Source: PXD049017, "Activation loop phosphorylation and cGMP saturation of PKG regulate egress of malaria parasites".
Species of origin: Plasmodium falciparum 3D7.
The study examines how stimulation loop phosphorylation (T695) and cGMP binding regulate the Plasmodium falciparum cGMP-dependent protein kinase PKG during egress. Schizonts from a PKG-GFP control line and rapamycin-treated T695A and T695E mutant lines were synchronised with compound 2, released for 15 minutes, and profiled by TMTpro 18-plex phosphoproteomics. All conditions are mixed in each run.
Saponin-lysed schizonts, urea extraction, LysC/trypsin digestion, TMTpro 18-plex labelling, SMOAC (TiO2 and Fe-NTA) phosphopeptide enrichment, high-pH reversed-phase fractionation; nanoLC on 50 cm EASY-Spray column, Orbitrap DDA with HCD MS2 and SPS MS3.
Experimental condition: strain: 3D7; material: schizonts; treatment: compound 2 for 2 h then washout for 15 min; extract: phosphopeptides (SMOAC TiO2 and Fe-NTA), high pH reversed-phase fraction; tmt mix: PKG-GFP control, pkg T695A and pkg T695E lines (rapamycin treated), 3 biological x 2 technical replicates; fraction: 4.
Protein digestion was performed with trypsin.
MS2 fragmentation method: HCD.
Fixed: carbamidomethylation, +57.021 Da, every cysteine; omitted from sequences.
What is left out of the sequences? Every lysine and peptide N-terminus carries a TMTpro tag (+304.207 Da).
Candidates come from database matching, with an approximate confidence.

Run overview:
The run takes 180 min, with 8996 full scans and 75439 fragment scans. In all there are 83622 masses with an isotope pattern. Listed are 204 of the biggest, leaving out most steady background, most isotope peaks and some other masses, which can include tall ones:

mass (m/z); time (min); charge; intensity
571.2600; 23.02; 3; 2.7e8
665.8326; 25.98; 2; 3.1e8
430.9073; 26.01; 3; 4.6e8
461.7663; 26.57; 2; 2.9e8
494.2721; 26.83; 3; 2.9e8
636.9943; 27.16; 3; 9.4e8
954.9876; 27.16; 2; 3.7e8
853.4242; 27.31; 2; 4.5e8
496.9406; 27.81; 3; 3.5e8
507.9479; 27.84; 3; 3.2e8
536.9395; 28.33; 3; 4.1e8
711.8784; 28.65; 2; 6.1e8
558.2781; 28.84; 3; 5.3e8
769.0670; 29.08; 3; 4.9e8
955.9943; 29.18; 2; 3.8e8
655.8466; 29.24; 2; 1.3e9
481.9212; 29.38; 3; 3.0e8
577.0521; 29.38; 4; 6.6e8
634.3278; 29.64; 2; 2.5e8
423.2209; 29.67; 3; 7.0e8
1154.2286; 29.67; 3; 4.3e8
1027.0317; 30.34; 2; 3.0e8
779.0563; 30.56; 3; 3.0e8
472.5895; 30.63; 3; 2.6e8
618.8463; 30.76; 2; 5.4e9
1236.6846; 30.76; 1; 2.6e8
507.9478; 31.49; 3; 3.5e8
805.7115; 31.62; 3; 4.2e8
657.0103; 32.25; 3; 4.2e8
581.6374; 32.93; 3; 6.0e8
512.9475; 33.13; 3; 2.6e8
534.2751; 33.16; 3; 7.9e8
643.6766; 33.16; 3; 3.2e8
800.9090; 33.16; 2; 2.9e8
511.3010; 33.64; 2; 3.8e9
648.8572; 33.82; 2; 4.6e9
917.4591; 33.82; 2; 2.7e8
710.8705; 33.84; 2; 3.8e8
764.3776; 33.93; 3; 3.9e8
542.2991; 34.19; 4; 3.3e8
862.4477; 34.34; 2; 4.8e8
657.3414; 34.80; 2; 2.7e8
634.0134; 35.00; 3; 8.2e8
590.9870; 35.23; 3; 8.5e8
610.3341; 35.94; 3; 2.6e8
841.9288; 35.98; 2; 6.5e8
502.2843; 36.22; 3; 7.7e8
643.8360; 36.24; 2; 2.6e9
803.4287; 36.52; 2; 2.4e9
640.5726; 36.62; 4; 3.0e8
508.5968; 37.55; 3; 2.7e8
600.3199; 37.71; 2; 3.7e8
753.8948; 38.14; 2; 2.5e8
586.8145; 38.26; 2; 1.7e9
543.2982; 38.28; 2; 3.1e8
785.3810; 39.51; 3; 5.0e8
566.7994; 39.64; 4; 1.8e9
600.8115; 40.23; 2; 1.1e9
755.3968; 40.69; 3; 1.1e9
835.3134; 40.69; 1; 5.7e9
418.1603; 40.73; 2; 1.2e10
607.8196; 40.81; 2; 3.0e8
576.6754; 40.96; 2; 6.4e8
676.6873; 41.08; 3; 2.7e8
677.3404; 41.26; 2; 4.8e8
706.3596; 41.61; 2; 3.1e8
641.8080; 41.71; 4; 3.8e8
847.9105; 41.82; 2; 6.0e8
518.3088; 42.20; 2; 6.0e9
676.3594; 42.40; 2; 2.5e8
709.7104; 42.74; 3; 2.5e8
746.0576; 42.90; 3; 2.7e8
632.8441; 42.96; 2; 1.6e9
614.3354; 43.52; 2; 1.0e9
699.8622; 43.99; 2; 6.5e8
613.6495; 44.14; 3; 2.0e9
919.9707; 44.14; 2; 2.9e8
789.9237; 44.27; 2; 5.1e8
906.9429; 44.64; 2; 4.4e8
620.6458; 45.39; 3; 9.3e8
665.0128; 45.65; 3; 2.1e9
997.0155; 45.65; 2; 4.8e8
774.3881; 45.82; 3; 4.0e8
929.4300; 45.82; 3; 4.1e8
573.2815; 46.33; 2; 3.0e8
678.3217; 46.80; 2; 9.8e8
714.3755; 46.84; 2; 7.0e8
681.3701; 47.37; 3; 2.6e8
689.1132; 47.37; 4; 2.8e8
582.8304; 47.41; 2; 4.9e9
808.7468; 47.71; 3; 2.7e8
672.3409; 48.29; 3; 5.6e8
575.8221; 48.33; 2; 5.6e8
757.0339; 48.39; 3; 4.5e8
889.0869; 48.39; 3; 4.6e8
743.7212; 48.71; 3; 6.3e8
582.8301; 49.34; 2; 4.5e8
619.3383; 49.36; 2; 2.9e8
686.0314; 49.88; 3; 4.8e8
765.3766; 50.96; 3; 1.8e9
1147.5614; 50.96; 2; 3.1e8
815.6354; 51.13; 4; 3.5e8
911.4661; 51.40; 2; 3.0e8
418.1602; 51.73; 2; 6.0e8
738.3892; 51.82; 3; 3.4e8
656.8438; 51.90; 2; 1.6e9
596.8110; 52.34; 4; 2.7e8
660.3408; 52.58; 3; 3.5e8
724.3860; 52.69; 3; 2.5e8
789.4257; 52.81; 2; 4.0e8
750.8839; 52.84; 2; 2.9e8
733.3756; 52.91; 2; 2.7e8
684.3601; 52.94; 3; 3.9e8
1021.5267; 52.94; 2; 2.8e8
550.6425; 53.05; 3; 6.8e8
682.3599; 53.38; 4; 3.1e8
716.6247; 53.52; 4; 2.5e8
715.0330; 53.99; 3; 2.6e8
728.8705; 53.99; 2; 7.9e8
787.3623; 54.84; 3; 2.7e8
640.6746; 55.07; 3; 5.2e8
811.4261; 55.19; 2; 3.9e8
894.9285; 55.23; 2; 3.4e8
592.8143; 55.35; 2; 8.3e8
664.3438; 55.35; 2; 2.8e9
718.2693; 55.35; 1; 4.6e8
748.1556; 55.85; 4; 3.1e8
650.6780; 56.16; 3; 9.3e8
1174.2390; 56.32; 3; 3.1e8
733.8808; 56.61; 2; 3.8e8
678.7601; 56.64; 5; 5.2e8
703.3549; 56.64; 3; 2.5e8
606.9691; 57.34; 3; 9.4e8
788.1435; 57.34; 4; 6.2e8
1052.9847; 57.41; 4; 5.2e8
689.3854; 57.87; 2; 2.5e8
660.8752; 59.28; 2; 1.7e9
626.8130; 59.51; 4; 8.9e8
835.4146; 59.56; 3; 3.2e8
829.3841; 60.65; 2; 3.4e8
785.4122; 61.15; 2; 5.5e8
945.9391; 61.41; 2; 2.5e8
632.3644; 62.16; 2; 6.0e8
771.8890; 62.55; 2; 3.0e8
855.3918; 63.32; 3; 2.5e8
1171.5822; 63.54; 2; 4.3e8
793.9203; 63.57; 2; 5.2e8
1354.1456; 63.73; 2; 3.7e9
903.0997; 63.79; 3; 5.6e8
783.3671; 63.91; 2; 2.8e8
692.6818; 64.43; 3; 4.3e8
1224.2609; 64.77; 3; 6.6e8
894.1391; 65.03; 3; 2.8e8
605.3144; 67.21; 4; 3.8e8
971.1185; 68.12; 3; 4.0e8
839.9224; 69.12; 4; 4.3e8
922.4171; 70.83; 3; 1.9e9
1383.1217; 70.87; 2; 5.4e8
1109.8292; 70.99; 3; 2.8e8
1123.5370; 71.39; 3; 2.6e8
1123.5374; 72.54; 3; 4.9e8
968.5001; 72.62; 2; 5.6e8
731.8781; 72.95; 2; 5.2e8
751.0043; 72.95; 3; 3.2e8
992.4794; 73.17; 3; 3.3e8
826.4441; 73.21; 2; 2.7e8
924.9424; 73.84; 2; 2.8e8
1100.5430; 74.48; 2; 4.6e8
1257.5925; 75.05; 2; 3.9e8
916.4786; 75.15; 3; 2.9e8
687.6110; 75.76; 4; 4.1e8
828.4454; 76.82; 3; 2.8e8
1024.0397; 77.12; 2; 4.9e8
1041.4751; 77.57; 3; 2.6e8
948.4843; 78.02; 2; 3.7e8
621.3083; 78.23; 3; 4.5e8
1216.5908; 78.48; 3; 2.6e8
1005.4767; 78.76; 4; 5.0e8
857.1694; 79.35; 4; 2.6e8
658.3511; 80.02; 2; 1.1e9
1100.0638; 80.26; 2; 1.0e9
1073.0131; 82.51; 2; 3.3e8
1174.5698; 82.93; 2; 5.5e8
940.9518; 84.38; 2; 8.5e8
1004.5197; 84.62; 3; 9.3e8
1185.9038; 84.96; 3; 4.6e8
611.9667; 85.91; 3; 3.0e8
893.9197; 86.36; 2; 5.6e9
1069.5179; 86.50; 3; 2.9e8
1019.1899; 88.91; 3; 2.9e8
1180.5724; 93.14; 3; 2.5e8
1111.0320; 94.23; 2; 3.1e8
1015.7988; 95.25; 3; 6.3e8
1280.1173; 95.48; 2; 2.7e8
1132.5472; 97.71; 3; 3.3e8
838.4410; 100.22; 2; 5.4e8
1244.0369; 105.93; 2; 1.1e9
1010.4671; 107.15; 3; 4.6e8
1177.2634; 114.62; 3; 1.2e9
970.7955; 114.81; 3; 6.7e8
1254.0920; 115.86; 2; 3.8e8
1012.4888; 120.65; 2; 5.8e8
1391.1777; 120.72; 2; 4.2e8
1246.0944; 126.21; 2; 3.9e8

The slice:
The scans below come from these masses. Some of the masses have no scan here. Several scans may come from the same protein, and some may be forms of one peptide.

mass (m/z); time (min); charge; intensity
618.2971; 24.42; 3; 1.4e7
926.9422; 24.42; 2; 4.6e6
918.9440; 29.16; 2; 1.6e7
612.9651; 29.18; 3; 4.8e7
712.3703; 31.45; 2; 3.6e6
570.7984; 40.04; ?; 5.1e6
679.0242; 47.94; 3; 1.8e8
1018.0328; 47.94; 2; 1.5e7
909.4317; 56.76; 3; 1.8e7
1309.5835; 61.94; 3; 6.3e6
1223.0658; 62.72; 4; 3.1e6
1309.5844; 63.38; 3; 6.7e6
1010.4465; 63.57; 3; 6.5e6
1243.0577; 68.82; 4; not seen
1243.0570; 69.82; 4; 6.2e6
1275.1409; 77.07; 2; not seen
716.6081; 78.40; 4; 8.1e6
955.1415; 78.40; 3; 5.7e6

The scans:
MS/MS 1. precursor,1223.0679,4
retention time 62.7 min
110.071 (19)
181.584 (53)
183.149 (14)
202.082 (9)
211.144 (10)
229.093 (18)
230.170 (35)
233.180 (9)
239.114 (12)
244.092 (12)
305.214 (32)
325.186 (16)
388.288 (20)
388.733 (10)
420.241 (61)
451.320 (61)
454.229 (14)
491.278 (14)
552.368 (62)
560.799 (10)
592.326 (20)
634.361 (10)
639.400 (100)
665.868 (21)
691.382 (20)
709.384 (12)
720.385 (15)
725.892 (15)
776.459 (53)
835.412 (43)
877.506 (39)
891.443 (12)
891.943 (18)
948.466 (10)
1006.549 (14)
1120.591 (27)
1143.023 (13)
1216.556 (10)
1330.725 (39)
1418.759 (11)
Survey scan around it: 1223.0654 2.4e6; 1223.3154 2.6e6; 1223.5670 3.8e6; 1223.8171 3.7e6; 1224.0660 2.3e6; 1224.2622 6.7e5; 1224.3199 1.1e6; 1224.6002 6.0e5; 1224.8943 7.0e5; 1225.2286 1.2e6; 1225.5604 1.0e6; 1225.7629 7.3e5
Possible peptides: {"DATQDKNS[Phospho]SEDNNCNFSENNISNNASPINETHSTK": 0.80, "DATQDKNSS[Phospho]EDNNCNFSENNISNNASPINETHSTK": 0.15}
Localization is not certain.
Protein: RNA (Uracil-5-)methyltransferase, putative (PF3D7_1133800, Q8II27)
Peak labels (top candidate): 639.400 = y3 | 552.368 = y2 | 451.320 = y1 | 420.241 = b1 | 776.459 = y4 | 835.412 = b5 | 1330.725 = y9 | 877.506 = y5 | 305.214 = whole tag | 1120.591 = y7 | 665.868 = y9^2 | 691.382 = b7^2 | 592.326 = b3 | 110.071 = Imm-H | 229.093 = int. NN | 891.943 = b11-H3PO4^2 M+1 | 325.186 = int. PIN | 720.385 = b4 | 725.892 = b8-H3PO4^2 | 454.229 = int. PINE | 1006.549 = y6 | 491.278 = b2 | 183.149 = int. PI-CO | 709.384 = y10^2 | 244.092 = int. QD | 239.114 = int. TH | 891.443 = b11-H3PO4^2 | 388.733 = y4^2 | 948.466 = b12-H3PO4^2 | 211.144 = int. PI | 560.799 = y7^2 | 634.361 = b6^2 | 202.082 = int. SN

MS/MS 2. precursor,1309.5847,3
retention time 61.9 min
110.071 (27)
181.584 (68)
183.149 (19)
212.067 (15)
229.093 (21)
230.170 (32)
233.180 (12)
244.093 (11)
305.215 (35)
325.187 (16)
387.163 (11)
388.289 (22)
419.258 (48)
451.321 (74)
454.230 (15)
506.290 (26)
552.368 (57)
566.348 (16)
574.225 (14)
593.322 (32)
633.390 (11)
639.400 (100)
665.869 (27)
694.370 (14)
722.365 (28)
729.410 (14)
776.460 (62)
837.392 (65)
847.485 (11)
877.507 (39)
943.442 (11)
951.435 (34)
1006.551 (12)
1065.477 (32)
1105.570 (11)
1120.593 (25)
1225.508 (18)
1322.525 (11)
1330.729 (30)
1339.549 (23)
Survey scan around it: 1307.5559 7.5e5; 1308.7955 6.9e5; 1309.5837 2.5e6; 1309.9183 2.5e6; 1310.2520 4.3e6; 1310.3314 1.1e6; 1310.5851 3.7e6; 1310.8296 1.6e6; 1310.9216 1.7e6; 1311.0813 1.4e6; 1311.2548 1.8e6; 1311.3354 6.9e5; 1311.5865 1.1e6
Possible peptides: {"NSSEDNNCNFSENNISNNAS[Phospho]PINETHSTK": 0.70, "NSSEDNNCNFS[Phospho]ENNISNNASPINETHSTK": 0.15, "NSSEDNNCNFSENNIS[Phospho]NNASPINETHSTK": 0.15}
Localization is not certain.
Protein: RNA (Uracil-5-)methyltransferase, putative (PF3D7_1133800, Q8II27)
Peak labels (top candidate): 639.400 = y3 | 451.321 = y1 | 837.392 = b5 | 776.460 = y4 | 552.368 = y2 | 419.258 = b1 | 877.507 = y5 | 305.215 = whole tag | 951.435 = b6 | 1065.477 = b7 | 593.322 = b3 | 1330.729 = y9 | 722.365 = b4 | 110.071 = Imm-H | 665.869 = y9^2 | 506.290 = b2 | 1120.593 = y7 | 1339.549 = b9 | 229.093 = int. NN | 1225.508 = b8 | 325.187 = int. PIN | 454.230 = int. PINE | 694.370 = a4 | 1006.551 = y6 | 387.163 = int. SNNA | 1322.525 = b9-NH3 | 244.093 = int. EN

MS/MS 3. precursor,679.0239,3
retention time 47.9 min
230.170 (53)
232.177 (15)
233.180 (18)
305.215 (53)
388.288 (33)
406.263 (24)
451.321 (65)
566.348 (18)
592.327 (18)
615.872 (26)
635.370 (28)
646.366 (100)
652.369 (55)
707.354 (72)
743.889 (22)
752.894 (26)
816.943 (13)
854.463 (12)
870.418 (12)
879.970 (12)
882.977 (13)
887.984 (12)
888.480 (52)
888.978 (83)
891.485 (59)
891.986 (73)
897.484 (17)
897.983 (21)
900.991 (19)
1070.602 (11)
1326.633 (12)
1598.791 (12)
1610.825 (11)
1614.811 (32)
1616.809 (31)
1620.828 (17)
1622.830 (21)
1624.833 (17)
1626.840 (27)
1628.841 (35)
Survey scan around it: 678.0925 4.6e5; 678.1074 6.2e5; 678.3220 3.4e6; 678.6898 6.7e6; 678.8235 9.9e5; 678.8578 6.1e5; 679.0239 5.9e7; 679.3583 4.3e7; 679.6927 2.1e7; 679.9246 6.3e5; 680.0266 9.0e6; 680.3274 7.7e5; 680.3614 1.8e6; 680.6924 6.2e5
Possible peptides: {"TGEDYKS[Phospho]DK": 0.99}
Protein: Probable ATP-dependent helicase PF08_0048 (PF08_0048, C0H4W3)
Peak labels: 646.366 = prec-H3PO4^3 | 707.354 = b4 | 451.321 = y1 | 305.215 = whole tag | 635.370 = y3-H3PO4 | 615.872 = y5-H3PO4^2 | 406.263 = b1 | 743.889 = b8-H3PO4^2 | 566.348 = y2 | 592.327 = b3 | 870.418 = b5

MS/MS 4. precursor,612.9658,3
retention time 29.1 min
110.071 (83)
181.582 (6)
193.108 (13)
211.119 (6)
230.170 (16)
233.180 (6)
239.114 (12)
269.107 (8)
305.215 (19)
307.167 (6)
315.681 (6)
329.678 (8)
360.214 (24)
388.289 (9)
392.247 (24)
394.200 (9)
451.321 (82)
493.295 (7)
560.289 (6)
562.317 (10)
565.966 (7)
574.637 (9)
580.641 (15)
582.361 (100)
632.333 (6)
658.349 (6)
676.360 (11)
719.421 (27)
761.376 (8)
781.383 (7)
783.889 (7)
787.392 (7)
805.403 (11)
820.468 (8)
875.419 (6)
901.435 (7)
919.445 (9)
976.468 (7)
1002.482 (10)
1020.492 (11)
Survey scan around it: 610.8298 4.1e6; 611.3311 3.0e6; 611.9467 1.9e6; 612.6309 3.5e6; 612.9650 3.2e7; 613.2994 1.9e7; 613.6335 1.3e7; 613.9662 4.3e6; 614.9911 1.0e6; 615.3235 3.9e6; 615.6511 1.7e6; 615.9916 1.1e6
Possible peptides: {"STS[Phospho]NENTHMK": 0.95}
Protein: Probable ATP-dependent helicase PF08_0048 (PF08_0048, C0H4W3)
Peak labels: 582.361 = y2 | 110.071 = Imm-H | 451.321 = y1 | 719.421 = y3 | 392.247 = b1 | 360.214 = y3^2 | 305.215 = whole tag | 239.114 = int. TH | 805.403 = b5-H3PO4 | 1020.492 = b7-H3PO4 | 676.360 = b4-H3PO4 | 562.317 = b3-H3PO4 | 919.445 = b6-H3PO4 | 820.468 = y4 | 269.107 = int. HM | 493.295 = b2 | 211.119 = int. TH-CO

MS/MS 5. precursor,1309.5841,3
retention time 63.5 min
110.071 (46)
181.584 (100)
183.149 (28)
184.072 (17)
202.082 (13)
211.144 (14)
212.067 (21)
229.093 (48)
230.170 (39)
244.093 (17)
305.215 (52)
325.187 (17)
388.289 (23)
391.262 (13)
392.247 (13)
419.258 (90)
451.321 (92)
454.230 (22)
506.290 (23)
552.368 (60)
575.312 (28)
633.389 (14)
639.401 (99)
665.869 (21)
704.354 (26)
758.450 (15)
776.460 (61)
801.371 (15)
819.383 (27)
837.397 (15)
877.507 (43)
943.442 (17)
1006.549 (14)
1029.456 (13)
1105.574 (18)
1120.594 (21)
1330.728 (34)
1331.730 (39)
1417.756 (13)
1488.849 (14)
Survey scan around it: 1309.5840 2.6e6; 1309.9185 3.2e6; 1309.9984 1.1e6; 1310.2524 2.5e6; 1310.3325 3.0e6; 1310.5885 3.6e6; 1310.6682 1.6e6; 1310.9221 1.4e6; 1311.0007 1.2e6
Possible peptides: {"NSS[Phospho]EDNNCNFSENNISNNASPINETHSTK": 0.65, "NSSEDNNCNFS[Phospho]ENNISNNASPINETHSTK": 0.10, "NSSEDNNCNFSENNIS[Phospho]NNASPINETHSTK": 0.10, "NSSEDNNCNFSENNISNNAS[Phospho]PINETHSTK": 0.10}
Localization is not certain.
Protein: RNA (Uracil-5-)methyltransferase, putative (PF3D7_1133800, Q8II27)
Peak labels (top candidate): 639.401 = y3 | 451.321 = y1 | 419.258 = b1 | 776.460 = y4 | 552.368 = y2 | 305.215 = whole tag | 229.093 = int. NN | 110.071 = Imm-H | 877.507 = y5 | 1331.730 = y9 M+1 | 1330.728 = y9 | 575.312 = b3-H3PO4 | 183.149 = int. PI-CO | 819.383 = b5-H3PO4 | 704.354 = b4-H3PO4 | 506.290 = b2 | 454.230 = int. PINE | 1120.594 = y7 | 665.869 = y9^2 | 325.187 = int. PIN | 184.072 = int. SN-H2O | 244.093 = int. EN | 758.450 = y4-H2O | 1006.549 = y6 | 211.144 = int. PI | 202.082 = int. SN | 1417.756 = y10 | 391.262 = a1

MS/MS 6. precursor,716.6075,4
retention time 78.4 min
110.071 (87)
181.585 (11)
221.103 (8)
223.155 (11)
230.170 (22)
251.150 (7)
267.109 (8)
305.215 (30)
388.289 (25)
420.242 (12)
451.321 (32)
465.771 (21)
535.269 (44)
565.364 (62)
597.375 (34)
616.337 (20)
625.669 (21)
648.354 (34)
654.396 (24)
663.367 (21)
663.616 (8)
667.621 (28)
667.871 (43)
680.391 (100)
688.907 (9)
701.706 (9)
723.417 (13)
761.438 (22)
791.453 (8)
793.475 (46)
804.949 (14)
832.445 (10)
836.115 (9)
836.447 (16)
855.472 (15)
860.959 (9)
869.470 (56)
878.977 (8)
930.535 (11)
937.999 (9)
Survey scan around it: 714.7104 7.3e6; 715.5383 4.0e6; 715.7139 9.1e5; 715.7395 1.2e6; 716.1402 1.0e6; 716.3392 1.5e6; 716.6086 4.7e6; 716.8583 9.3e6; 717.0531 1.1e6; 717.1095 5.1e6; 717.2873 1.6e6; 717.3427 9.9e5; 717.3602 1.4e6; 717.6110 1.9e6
Possible peptides: {"DDIIKNS[Phospho]S[Phospho]YEHIDNK": 0.80, "DDIIKNS[Phospho]SY[Phospho]EHIDNK": 0.15}
Localization is not certain.
Protein: Probable ATP-dependent helicase PF08_0048 (PF08_0048, C0H4W3)
Peak labels (top candidate): 680.391 = y3 | 110.071 = Imm-H | 565.364 = y2 | 793.475 = y4 | 535.269 = b2 | 648.354 = b3 | 597.375 = b5^2 | 451.321 = y1 | 305.215 = whole tag | 654.396 = b6^2 | 761.438 = b4 | 465.771 = y5^2 | 663.367 = y3-NH3 | 420.242 = b1 | 930.535 = y5 | 223.155 = int. HI-CO | 688.907 = b7-H3PO4^2 | 267.109 = int. EH | 251.150 = int. HI

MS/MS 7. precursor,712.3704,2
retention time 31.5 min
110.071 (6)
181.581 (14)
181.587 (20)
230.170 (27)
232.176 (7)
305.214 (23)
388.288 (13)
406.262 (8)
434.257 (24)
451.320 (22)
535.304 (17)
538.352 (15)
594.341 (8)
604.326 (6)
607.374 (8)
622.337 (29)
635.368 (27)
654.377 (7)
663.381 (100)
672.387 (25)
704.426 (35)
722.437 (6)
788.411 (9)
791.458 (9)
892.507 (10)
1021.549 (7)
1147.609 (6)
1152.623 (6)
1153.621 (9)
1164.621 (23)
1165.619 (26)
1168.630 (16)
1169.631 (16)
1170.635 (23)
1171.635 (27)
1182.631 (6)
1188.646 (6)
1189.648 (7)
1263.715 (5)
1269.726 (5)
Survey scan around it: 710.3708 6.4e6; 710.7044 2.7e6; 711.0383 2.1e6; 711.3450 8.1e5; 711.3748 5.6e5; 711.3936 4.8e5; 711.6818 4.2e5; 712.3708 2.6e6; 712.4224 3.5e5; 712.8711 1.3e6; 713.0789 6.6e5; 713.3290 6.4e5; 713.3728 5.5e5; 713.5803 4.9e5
Possible peptides: {"ETSPS[Phospho]SK": 0.90, "ETS[Phospho]PSSK": 0.10}
Localization is not certain.
Protein: Probable ATP-dependent helicase PF08_0048 (PF08_0048, C0H4W3)
Peak labels (top candidate): 663.381 = prec-H3PO4^2 | 704.426 = y4-H3PO4 | 622.337 = b3 | 434.257 = b1 | 305.214 = whole tag | 451.320 = y1 | 535.304 = b2 | 538.352 = y2 | 892.507 = y6-H3PO4 | 791.458 = y5-H3PO4 | 788.411 = b5-H3PO4 | 406.262 = a1 | 607.374 = y3-H3PO4 | 594.341 = a3 | 604.326 = b3-H2O

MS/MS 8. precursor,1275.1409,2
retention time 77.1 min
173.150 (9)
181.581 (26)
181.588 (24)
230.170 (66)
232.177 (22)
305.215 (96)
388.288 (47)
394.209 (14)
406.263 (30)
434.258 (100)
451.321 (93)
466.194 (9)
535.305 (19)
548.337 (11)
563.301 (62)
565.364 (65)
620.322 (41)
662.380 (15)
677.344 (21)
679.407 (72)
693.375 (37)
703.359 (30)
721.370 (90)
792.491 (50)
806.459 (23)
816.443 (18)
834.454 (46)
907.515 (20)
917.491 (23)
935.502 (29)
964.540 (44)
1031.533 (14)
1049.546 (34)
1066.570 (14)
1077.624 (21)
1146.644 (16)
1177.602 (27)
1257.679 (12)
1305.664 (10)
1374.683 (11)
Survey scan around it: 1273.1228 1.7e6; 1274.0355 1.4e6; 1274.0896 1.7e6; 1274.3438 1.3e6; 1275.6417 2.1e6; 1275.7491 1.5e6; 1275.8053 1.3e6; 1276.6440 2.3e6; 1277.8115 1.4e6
Possible peptides: {"EEGTLTNQQS[Phospho]LGDINNK": 0.99}
Protein: Probable ATP-dependent helicase PF08_0048 (PF08_0048, C0H4W3)
Peak labels: 434.258 = b1 | 305.215 = whole tag | 451.321 = y1 | 721.370 = b4 | 679.407 = y3 | 565.364 = y2 | 563.301 = b2 | 792.491 = y4 | 834.454 = b5 | 964.540 = y6 | 620.322 = b3 | 693.375 = a4 | 1049.546 = b7 | 703.359 = b4-H2O | 406.263 = a1 | 935.502 = b6 | 1177.602 = b8 | 917.491 = b6-H2O | 806.459 = a5 | 1077.624 = y7 | 907.515 = y5 | 535.305 = a2 | 816.443 = b5-H2O | 1146.644 = y8-H3PO4 | 662.380 = y3-NH3 | 1031.533 = b7-H2O | 1374.683 = b10-H3PO4 | 548.337 = y2-NH3 | 1305.664 = b9

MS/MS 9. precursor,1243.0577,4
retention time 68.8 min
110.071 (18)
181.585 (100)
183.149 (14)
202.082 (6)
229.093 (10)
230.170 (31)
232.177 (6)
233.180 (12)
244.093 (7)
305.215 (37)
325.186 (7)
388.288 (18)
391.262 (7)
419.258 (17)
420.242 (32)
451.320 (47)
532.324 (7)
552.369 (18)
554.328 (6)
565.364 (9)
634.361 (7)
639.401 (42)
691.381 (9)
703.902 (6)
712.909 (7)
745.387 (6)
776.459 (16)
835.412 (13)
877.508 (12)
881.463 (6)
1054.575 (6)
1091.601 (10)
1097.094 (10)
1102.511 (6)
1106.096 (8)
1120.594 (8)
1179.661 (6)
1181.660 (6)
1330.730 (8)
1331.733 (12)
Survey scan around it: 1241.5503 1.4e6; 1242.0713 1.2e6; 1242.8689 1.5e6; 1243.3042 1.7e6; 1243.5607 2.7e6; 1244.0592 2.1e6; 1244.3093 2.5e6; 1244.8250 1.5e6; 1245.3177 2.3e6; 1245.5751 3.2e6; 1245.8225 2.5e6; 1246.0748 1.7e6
Possible peptides: {"DATQDKNSS[Phospho]EDNNCNFSENNISNNAS[Phospho]PINETHSTK": 0.20, "DATQDKNS[Phospho]SEDNNCNFSENNISNNAS[Phospho]PINETHSTK": 0.15, "DATQDKNSSEDNNCNFS[Phospho]ENNISNNAS[Phospho]PINETHSTK": 0.15, "DATQDKNSSEDNNCNFSENNIS[Phospho]NNAS[Phospho]PINETHSTK": 0.10}
Localization is not certain.
Protein: RNA (Uracil-5-)methyltransferase, putative (PF3D7_1133800, Q8II27), if the peptide is right
Peak labels (top candidate): 451.320 = y1 | 639.401 = y3 | 305.215 = whole tag | 420.242 = b1 | 552.369 = y2 | 110.071 = Imm-H | 776.459 = y4 | 835.412 = b5 | 877.508 = y5 | 1331.733 = y9 M+1 | 691.381 = b7^2 | 1330.730 = y9 | 1120.594 = y7 | 325.186 = int. PIN | 634.361 = b6^2

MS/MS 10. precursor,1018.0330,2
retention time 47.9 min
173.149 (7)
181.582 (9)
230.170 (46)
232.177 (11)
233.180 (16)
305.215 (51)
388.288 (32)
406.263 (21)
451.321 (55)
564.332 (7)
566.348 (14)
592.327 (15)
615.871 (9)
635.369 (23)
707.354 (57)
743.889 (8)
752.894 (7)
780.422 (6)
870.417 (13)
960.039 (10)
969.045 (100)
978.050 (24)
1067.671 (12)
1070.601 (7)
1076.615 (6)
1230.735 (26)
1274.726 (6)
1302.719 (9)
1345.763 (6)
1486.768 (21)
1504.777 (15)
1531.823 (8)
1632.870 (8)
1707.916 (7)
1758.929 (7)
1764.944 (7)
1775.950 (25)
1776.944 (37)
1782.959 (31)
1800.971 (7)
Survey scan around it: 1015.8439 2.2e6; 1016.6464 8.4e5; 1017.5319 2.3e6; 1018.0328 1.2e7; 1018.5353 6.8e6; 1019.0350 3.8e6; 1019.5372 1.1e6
The same neutral mass as scan 3, at another charge and at about the same time. Shared peaks include that scan's b1, b3, b4, b5, y1 and y2.
Possible peptides: {"TGEDYKS[Phospho]DK": 0.99}
Protein: Probable ATP-dependent helicase PF08_0048 (PF08_0048, C0H4W3)
Peak labels: 969.045 = prec-H3PO4^2 | 707.354 = b4 | 451.321 = y1 | 305.215 = whole tag | 1230.735 = y5-H3PO4 | 635.369 = y3-H3PO4 | 1486.768 = b8-H3PO4 | 406.263 = b1 | 592.327 = b3 | 566.348 = y2 | 870.417 = b5 | 1067.671 = y4-H3PO4 | 1302.719 = b6 | 615.871 = y5-H3PO4^2 | 743.889 = b8-H3PO4^2 | 1531.823 = y8-H3PO4 | 564.332 = a3 | 1345.763 = y6-H3PO4 | 1274.726 = a6

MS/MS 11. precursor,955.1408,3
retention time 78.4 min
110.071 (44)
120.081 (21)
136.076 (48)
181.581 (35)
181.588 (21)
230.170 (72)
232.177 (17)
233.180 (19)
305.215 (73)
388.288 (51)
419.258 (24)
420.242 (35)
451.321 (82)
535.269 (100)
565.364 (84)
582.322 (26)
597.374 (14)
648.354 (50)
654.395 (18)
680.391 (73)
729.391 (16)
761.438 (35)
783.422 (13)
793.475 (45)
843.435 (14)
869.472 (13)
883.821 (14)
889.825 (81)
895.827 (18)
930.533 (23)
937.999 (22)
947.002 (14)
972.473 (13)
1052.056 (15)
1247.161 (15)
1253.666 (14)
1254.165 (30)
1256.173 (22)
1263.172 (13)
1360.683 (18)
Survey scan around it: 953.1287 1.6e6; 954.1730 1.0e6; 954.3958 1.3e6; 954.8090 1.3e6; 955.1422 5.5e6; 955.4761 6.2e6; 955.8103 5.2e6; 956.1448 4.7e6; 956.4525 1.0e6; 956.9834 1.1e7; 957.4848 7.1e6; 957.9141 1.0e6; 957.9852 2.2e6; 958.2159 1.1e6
Possible peptides: {"DDIIKNSS[Phospho]Y[Phospho]EHIDNK": 0.35, "DDIIKNS[Phospho]S[Phospho]YEHIDNK": 0.35, "DDIIKNS[Phospho]SY[Phospho]EHIDNK": 0.30}
Localization is not certain.
Protein: Probable ATP-dependent helicase PF08_0048 (PF08_0048, C0H4W3)
Peak labels (top candidate): 535.269 = b2 | 565.364 = y2 | 451.321 = y1 | 680.391 = y3 | 305.215 = whole tag | 648.354 = b3 | 136.076 = Imm-Y | 793.475 = y4 | 110.071 = Imm-H | 420.242 = b1 | 761.438 = b4 | 930.533 = y5 | 654.395 = b6^2 | 597.374 = b5^2

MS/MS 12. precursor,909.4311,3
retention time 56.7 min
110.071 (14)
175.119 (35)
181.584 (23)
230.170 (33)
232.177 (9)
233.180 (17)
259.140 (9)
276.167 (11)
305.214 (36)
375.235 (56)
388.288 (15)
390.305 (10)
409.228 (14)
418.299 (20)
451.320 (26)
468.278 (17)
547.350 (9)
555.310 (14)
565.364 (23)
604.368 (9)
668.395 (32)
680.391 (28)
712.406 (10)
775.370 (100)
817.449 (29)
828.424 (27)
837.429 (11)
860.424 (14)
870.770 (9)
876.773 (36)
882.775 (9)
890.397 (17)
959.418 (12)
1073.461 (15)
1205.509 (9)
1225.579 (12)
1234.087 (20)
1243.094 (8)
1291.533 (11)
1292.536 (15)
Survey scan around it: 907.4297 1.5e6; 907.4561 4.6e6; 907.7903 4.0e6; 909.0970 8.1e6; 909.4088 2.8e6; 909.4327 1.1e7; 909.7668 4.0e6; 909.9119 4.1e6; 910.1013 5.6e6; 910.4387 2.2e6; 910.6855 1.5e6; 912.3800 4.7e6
Possible peptides: {"LKNENESMNS[Phospho]DGNNDVTR at M+1": 0.90}
Protein: mRNA-decapping enzyme subunit 1, putative (PF3D7_1032100, Q8IJ85)
Peak labels: 775.370 = y7 | 375.235 = y3 | 305.214 = whole tag | 175.119 = y1 | 418.299 = b1 | 890.397 = y8 | 1073.461 = y10-H3PO4 | 1292.536 = y12-H3PO4 M+1 | 959.418 = y9-H3PO4 | 276.167 = y2 | 1291.533 = y12-H3PO4 | 712.406 = b7^2 | 390.305 = a1 | 547.350 = b4^2 | 604.368 = b5^2 | 259.140 = y2-NH3

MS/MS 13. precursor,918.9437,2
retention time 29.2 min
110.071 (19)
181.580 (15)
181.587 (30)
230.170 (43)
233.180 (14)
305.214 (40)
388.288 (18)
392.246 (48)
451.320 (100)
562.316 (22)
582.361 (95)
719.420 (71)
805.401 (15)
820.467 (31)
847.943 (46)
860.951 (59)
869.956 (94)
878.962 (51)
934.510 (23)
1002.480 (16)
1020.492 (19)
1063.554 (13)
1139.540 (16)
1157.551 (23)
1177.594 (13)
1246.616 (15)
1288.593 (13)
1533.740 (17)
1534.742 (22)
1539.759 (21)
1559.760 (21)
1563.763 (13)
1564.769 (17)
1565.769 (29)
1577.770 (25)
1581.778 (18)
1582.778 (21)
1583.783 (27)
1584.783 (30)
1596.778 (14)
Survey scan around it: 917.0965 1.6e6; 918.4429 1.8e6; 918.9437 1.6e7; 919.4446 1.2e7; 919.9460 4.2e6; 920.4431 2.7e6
The same neutral mass as scan 4, in a different charge state and at about the same time. Recurring here: scan 4's b1, y1, y2, y3 and y4.
Possible peptides: {"STS[Phospho]NENTHMK": 0.95}
Protein: Probable ATP-dependent helicase PF08_0048 (PF08_0048, C0H4W3)
Peak labels: 451.320 = y1 | 582.361 = y2 | 869.956 = prec-H3PO4^2 | 719.420 = y3 | 392.246 = b1 | 305.214 = whole tag | 820.467 = y4 | 934.510 = y5 | 1157.551 = b8-H3PO4 | 562.316 = b3-H3PO4 | 1020.492 = b7-H3PO4 | 110.071 = Imm-H | 805.401 = b5-H3PO4 | 1246.616 = y8-H3PO4 | 1288.593 = b9-H3PO4 | 1177.594 = y7 | 1063.554 = y6

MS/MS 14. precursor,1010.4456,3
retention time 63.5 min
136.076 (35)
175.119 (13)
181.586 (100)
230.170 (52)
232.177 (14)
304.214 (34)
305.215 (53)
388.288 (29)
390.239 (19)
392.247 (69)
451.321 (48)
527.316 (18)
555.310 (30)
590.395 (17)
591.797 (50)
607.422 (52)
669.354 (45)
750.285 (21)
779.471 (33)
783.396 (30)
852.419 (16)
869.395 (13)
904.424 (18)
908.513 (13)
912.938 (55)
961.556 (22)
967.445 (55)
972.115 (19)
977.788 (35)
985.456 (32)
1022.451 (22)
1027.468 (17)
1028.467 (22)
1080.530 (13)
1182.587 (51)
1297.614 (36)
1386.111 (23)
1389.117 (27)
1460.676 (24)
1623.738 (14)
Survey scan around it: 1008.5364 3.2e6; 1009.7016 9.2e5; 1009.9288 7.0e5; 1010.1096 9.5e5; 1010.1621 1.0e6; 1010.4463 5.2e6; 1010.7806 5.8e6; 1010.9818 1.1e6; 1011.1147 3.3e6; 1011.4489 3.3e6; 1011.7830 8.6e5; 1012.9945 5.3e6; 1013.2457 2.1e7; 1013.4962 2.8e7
Possible peptides: {"SYNNS[Phospho]DINNYYDCNEGDRK": 0.99}
Protein: RNA (Uracil-5-)methyltransferase, putative (PF3D7_1133800, Q8II27)
Peak labels: 392.247 = b1 | 967.445 = b6-H3PO4 | 305.215 = whole tag | 607.422 = y2 | 1182.587 = y7 | 591.797 = y7^2 | 451.321 = y1 | 669.354 = b3 | 1297.614 = y8 | 977.788 = prec-H3PO4^3 | 136.076 = Imm-Y | 304.214 = y2^2 | 779.471 = y4 | 783.396 = b4 | 555.310 = b2 | 1460.676 = y9 | 390.239 = y4^2 | 527.316 = a2 | 590.395 = y2-NH3 | 852.419 = b5-H3PO4 | 1623.738 = y10 | 869.395 = y11^2 | 908.513 = y5 | 1080.530 = b7-H3PO4

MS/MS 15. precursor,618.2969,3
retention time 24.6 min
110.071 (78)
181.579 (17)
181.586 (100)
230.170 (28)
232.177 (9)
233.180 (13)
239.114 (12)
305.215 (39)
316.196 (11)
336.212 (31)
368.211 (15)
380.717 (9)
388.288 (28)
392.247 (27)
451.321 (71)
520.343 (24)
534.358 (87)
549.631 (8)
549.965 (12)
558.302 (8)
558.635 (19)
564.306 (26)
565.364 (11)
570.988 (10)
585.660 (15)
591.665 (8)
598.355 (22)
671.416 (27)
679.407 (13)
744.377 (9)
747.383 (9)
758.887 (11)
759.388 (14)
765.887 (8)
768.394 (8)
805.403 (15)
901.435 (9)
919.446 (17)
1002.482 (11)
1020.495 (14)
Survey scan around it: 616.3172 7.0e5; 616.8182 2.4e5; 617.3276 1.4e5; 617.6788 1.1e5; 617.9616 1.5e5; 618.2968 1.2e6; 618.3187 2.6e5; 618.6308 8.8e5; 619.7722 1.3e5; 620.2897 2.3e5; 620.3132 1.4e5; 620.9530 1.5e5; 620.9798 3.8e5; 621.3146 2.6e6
Relative to scan 4, this peptide measures about 15.99 Da heavier. Shared peaks include scan 4's b1 and y1. Shifted by that mass, divided by the ion's charge: that scan's y2 to 598.355, y3^2 to 368.211.
Possible peptides: {"STS[Phospho]NENTHM[Oxidation]K": 0.55, "ST[Phospho]SNENTHM[Oxidation]K": 0.40}
Localization is not certain.
Protein: Probable ATP-dependent helicase PF08_0048 (PF08_0048, C0H4W3)
Peak labels (top candidate): 534.358 = y2-CH4SO | 110.071 = Imm-H | 451.321 = y1 | 305.215 = whole tag | 336.212 = y3-CH4SO^2 | 392.247 = b1 | 671.416 = y3-CH4SO | 598.355 = y2 | 919.446 = b6-H3PO4 | 805.403 = b5-H3PO4 | 368.211 = y3^2 | 1020.495 = b7-H3PO4

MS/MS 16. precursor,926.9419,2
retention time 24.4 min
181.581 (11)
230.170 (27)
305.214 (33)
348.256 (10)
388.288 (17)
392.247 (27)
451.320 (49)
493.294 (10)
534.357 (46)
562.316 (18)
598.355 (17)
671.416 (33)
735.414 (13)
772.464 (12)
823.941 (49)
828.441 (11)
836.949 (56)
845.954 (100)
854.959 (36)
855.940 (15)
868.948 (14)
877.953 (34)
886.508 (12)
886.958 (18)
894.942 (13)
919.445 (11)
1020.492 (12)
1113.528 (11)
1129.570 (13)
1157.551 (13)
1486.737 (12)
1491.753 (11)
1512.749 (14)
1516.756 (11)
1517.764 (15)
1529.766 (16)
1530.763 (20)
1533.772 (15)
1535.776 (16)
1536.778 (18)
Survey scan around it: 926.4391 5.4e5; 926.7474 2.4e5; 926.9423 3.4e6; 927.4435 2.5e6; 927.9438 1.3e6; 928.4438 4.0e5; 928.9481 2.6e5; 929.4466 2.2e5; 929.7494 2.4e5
Relative to scan 4, this peptide measures about 15.99 Da heavier. Recurring here: that scan's b1, b2 and y1. Shifted by that mass: that scan's y2 to 598.355, y3 to 735.414.
Possible peptides: {"STS[Phospho]NENTHM[Oxidation]K": 0.95}
Protein: Probable ATP-dependent helicase PF08_0048 (PF08_0048, C0H4W3)
Peak labels: 451.320 = y1 | 534.357 = y2-CH4SO | 877.953 = prec-H3PO4^2 | 305.214 = whole tag | 671.416 = y3-CH4SO | 392.247 = b1 | 562.316 = b3-H3PO4 | 598.355 = y2 | 1157.551 = b8-H3PO4 | 894.942 = prec-CH4SO^2 | 735.414 = y3 | 772.464 = y4-CH4SO | 1020.492 = b7-H3PO4 | 886.508 = y5-CH4SO | 919.445 = b6-H3PO4 | 493.294 = b2

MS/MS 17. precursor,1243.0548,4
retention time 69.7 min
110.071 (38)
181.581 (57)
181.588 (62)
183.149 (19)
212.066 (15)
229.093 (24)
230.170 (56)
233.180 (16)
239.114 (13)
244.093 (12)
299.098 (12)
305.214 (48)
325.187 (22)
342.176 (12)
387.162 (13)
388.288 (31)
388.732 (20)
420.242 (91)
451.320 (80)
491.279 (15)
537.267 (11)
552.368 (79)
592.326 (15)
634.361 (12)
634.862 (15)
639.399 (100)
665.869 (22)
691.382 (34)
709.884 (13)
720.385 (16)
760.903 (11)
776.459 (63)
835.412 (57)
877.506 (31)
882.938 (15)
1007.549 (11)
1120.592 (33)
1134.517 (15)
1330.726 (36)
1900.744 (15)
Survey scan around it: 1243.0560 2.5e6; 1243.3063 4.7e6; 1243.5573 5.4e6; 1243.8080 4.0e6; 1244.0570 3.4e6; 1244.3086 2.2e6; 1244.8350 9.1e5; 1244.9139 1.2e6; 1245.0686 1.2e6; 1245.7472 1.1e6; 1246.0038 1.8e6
Possible peptides: {"DATQDKNSS[Phospho]EDNNCNFSENNISNNAS[Phospho]PINETHSTK": 0.25, "DATQDKNS[Phospho]SEDNNCNFSENNISNNAS[Phospho]PINETHSTK": 0.15, "DATQDKNSSEDNNCNFS[Phospho]ENNISNNAS[Phospho]PINETHSTK": 0.15, "DATQDKNSSEDNNCNFSENNIS[Phospho]NNAS[Phospho]PINETHSTK": 0.15}
Localization is not certain.
Protein: RNA (Uracil-5-)methyltransferase, putative (PF3D7_1133800, Q8II27), if the peptide is right
Peak labels (top candidate): 639.399 = y3 | 420.242 = b1 | 451.320 = y1 | 552.368 = y2 | 776.459 = y4 | 835.412 = b5 | 305.214 = whole tag | 110.071 = Imm-H | 1330.726 = y9 | 691.382 = b7^2 | 1120.592 = y7 | 877.506 = y5 | 229.093 = int. NN | 325.187 = int. PIN | 665.869 = y9^2 | 388.732 = y4^2 | 720.385 = b4 | 634.862 = b6^2 M+1 | 592.326 = b3 | 491.279 = b2 | 387.162 = int. SNNA | 239.114 = int. TH | 634.361 = b6^2 | 342.176 = int. NNI | 244.093 = int. QD

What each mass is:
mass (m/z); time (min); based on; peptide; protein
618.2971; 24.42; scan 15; STS[Phospho]NENTHM[Oxidation]K (site uncertain); PF08_0048
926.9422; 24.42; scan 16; STS[Phospho]NENTHM[Oxidation]K; PF08_0048
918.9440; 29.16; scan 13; STS[Phospho]NENTHMK; PF08_0048
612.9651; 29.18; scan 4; STS[Phospho]NENTHMK; PF08_0048
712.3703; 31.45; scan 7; ETSPS[Phospho]SK (site uncertain); PF08_0048
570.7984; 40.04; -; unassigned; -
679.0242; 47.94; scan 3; TGEDYKS[Phospho]DK; PF08_0048
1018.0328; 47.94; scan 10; TGEDYKS[Phospho]DK; PF08_0048
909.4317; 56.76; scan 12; LKNENESMNS[Phospho]DGNNDVTR at M+1; mRNA-decapping enzyme subunit 1, putative (Q8IJ85)
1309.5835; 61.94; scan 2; NSSEDNNCNFSENNISNNAS[Phospho]PINETHSTK (site uncertain); RNA (Uracil-5-)methyltransferase, putative (Q8II27)
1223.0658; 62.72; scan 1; DATQDKNS[Phospho]SEDNNCNFSENNISNNASPINETHSTK (site uncertain); RNA (Uracil-5-)methyltransferase, putative (Q8II27)
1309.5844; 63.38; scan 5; NSS[Phospho]EDNNCNFSENNISNNASPINETHSTK (site uncertain); RNA (Uracil-5-)methyltransferase, putative (Q8II27)
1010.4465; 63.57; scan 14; SYNNS[Phospho]DINNYYDCNEGDRK; RNA (Uracil-5-)methyltransferase, putative (Q8II27)
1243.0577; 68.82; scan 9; DATQDKNSS[Phospho]EDNNCNFSENNISNNAS[Phospho]PINETHSTK (only a guess); RNA (Uracil-5-)methyltransferase, putative (Q8II27), if the peptide is right
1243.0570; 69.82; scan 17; DATQDKNSS[Phospho]EDNNCNFSENNISNNAS[Phospho]PINETHSTK (only a guess); RNA (Uracil-5-)methyltransferase, putative (Q8II27), if the peptide is right
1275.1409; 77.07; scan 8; EEGTLTNQQS[Phospho]LGDINNK; PF08_0048
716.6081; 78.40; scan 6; DDIIKNS[Phospho]S[Phospho]YEHIDNK (site uncertain); PF08_0048
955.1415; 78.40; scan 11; DDIIKNSS[Phospho]Y[Phospho]EHIDNK (site uncertain); PF08_0048

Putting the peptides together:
- Scans 1, 2, 5 and 14: 3 peptides of RNA (Uracil-5-)methyltransferase, putative (PF3D7_1133800, Q8II27). These scans cover residues 245-263 and 484-518 of its 857 residues. Scans 9 and 17 may belong here too.
- Scans 3, 4, 6, 7, 8, 10, 11, 13, 15 and 16: 5 peptides of Probable ATP-dependent helicase PF08_0048 (PF08_0048, C0H4W3). These scans cover residues 435-449, 455-463, 1007-1013, 1427-1443 and 1449-1458 of its 2082 residues.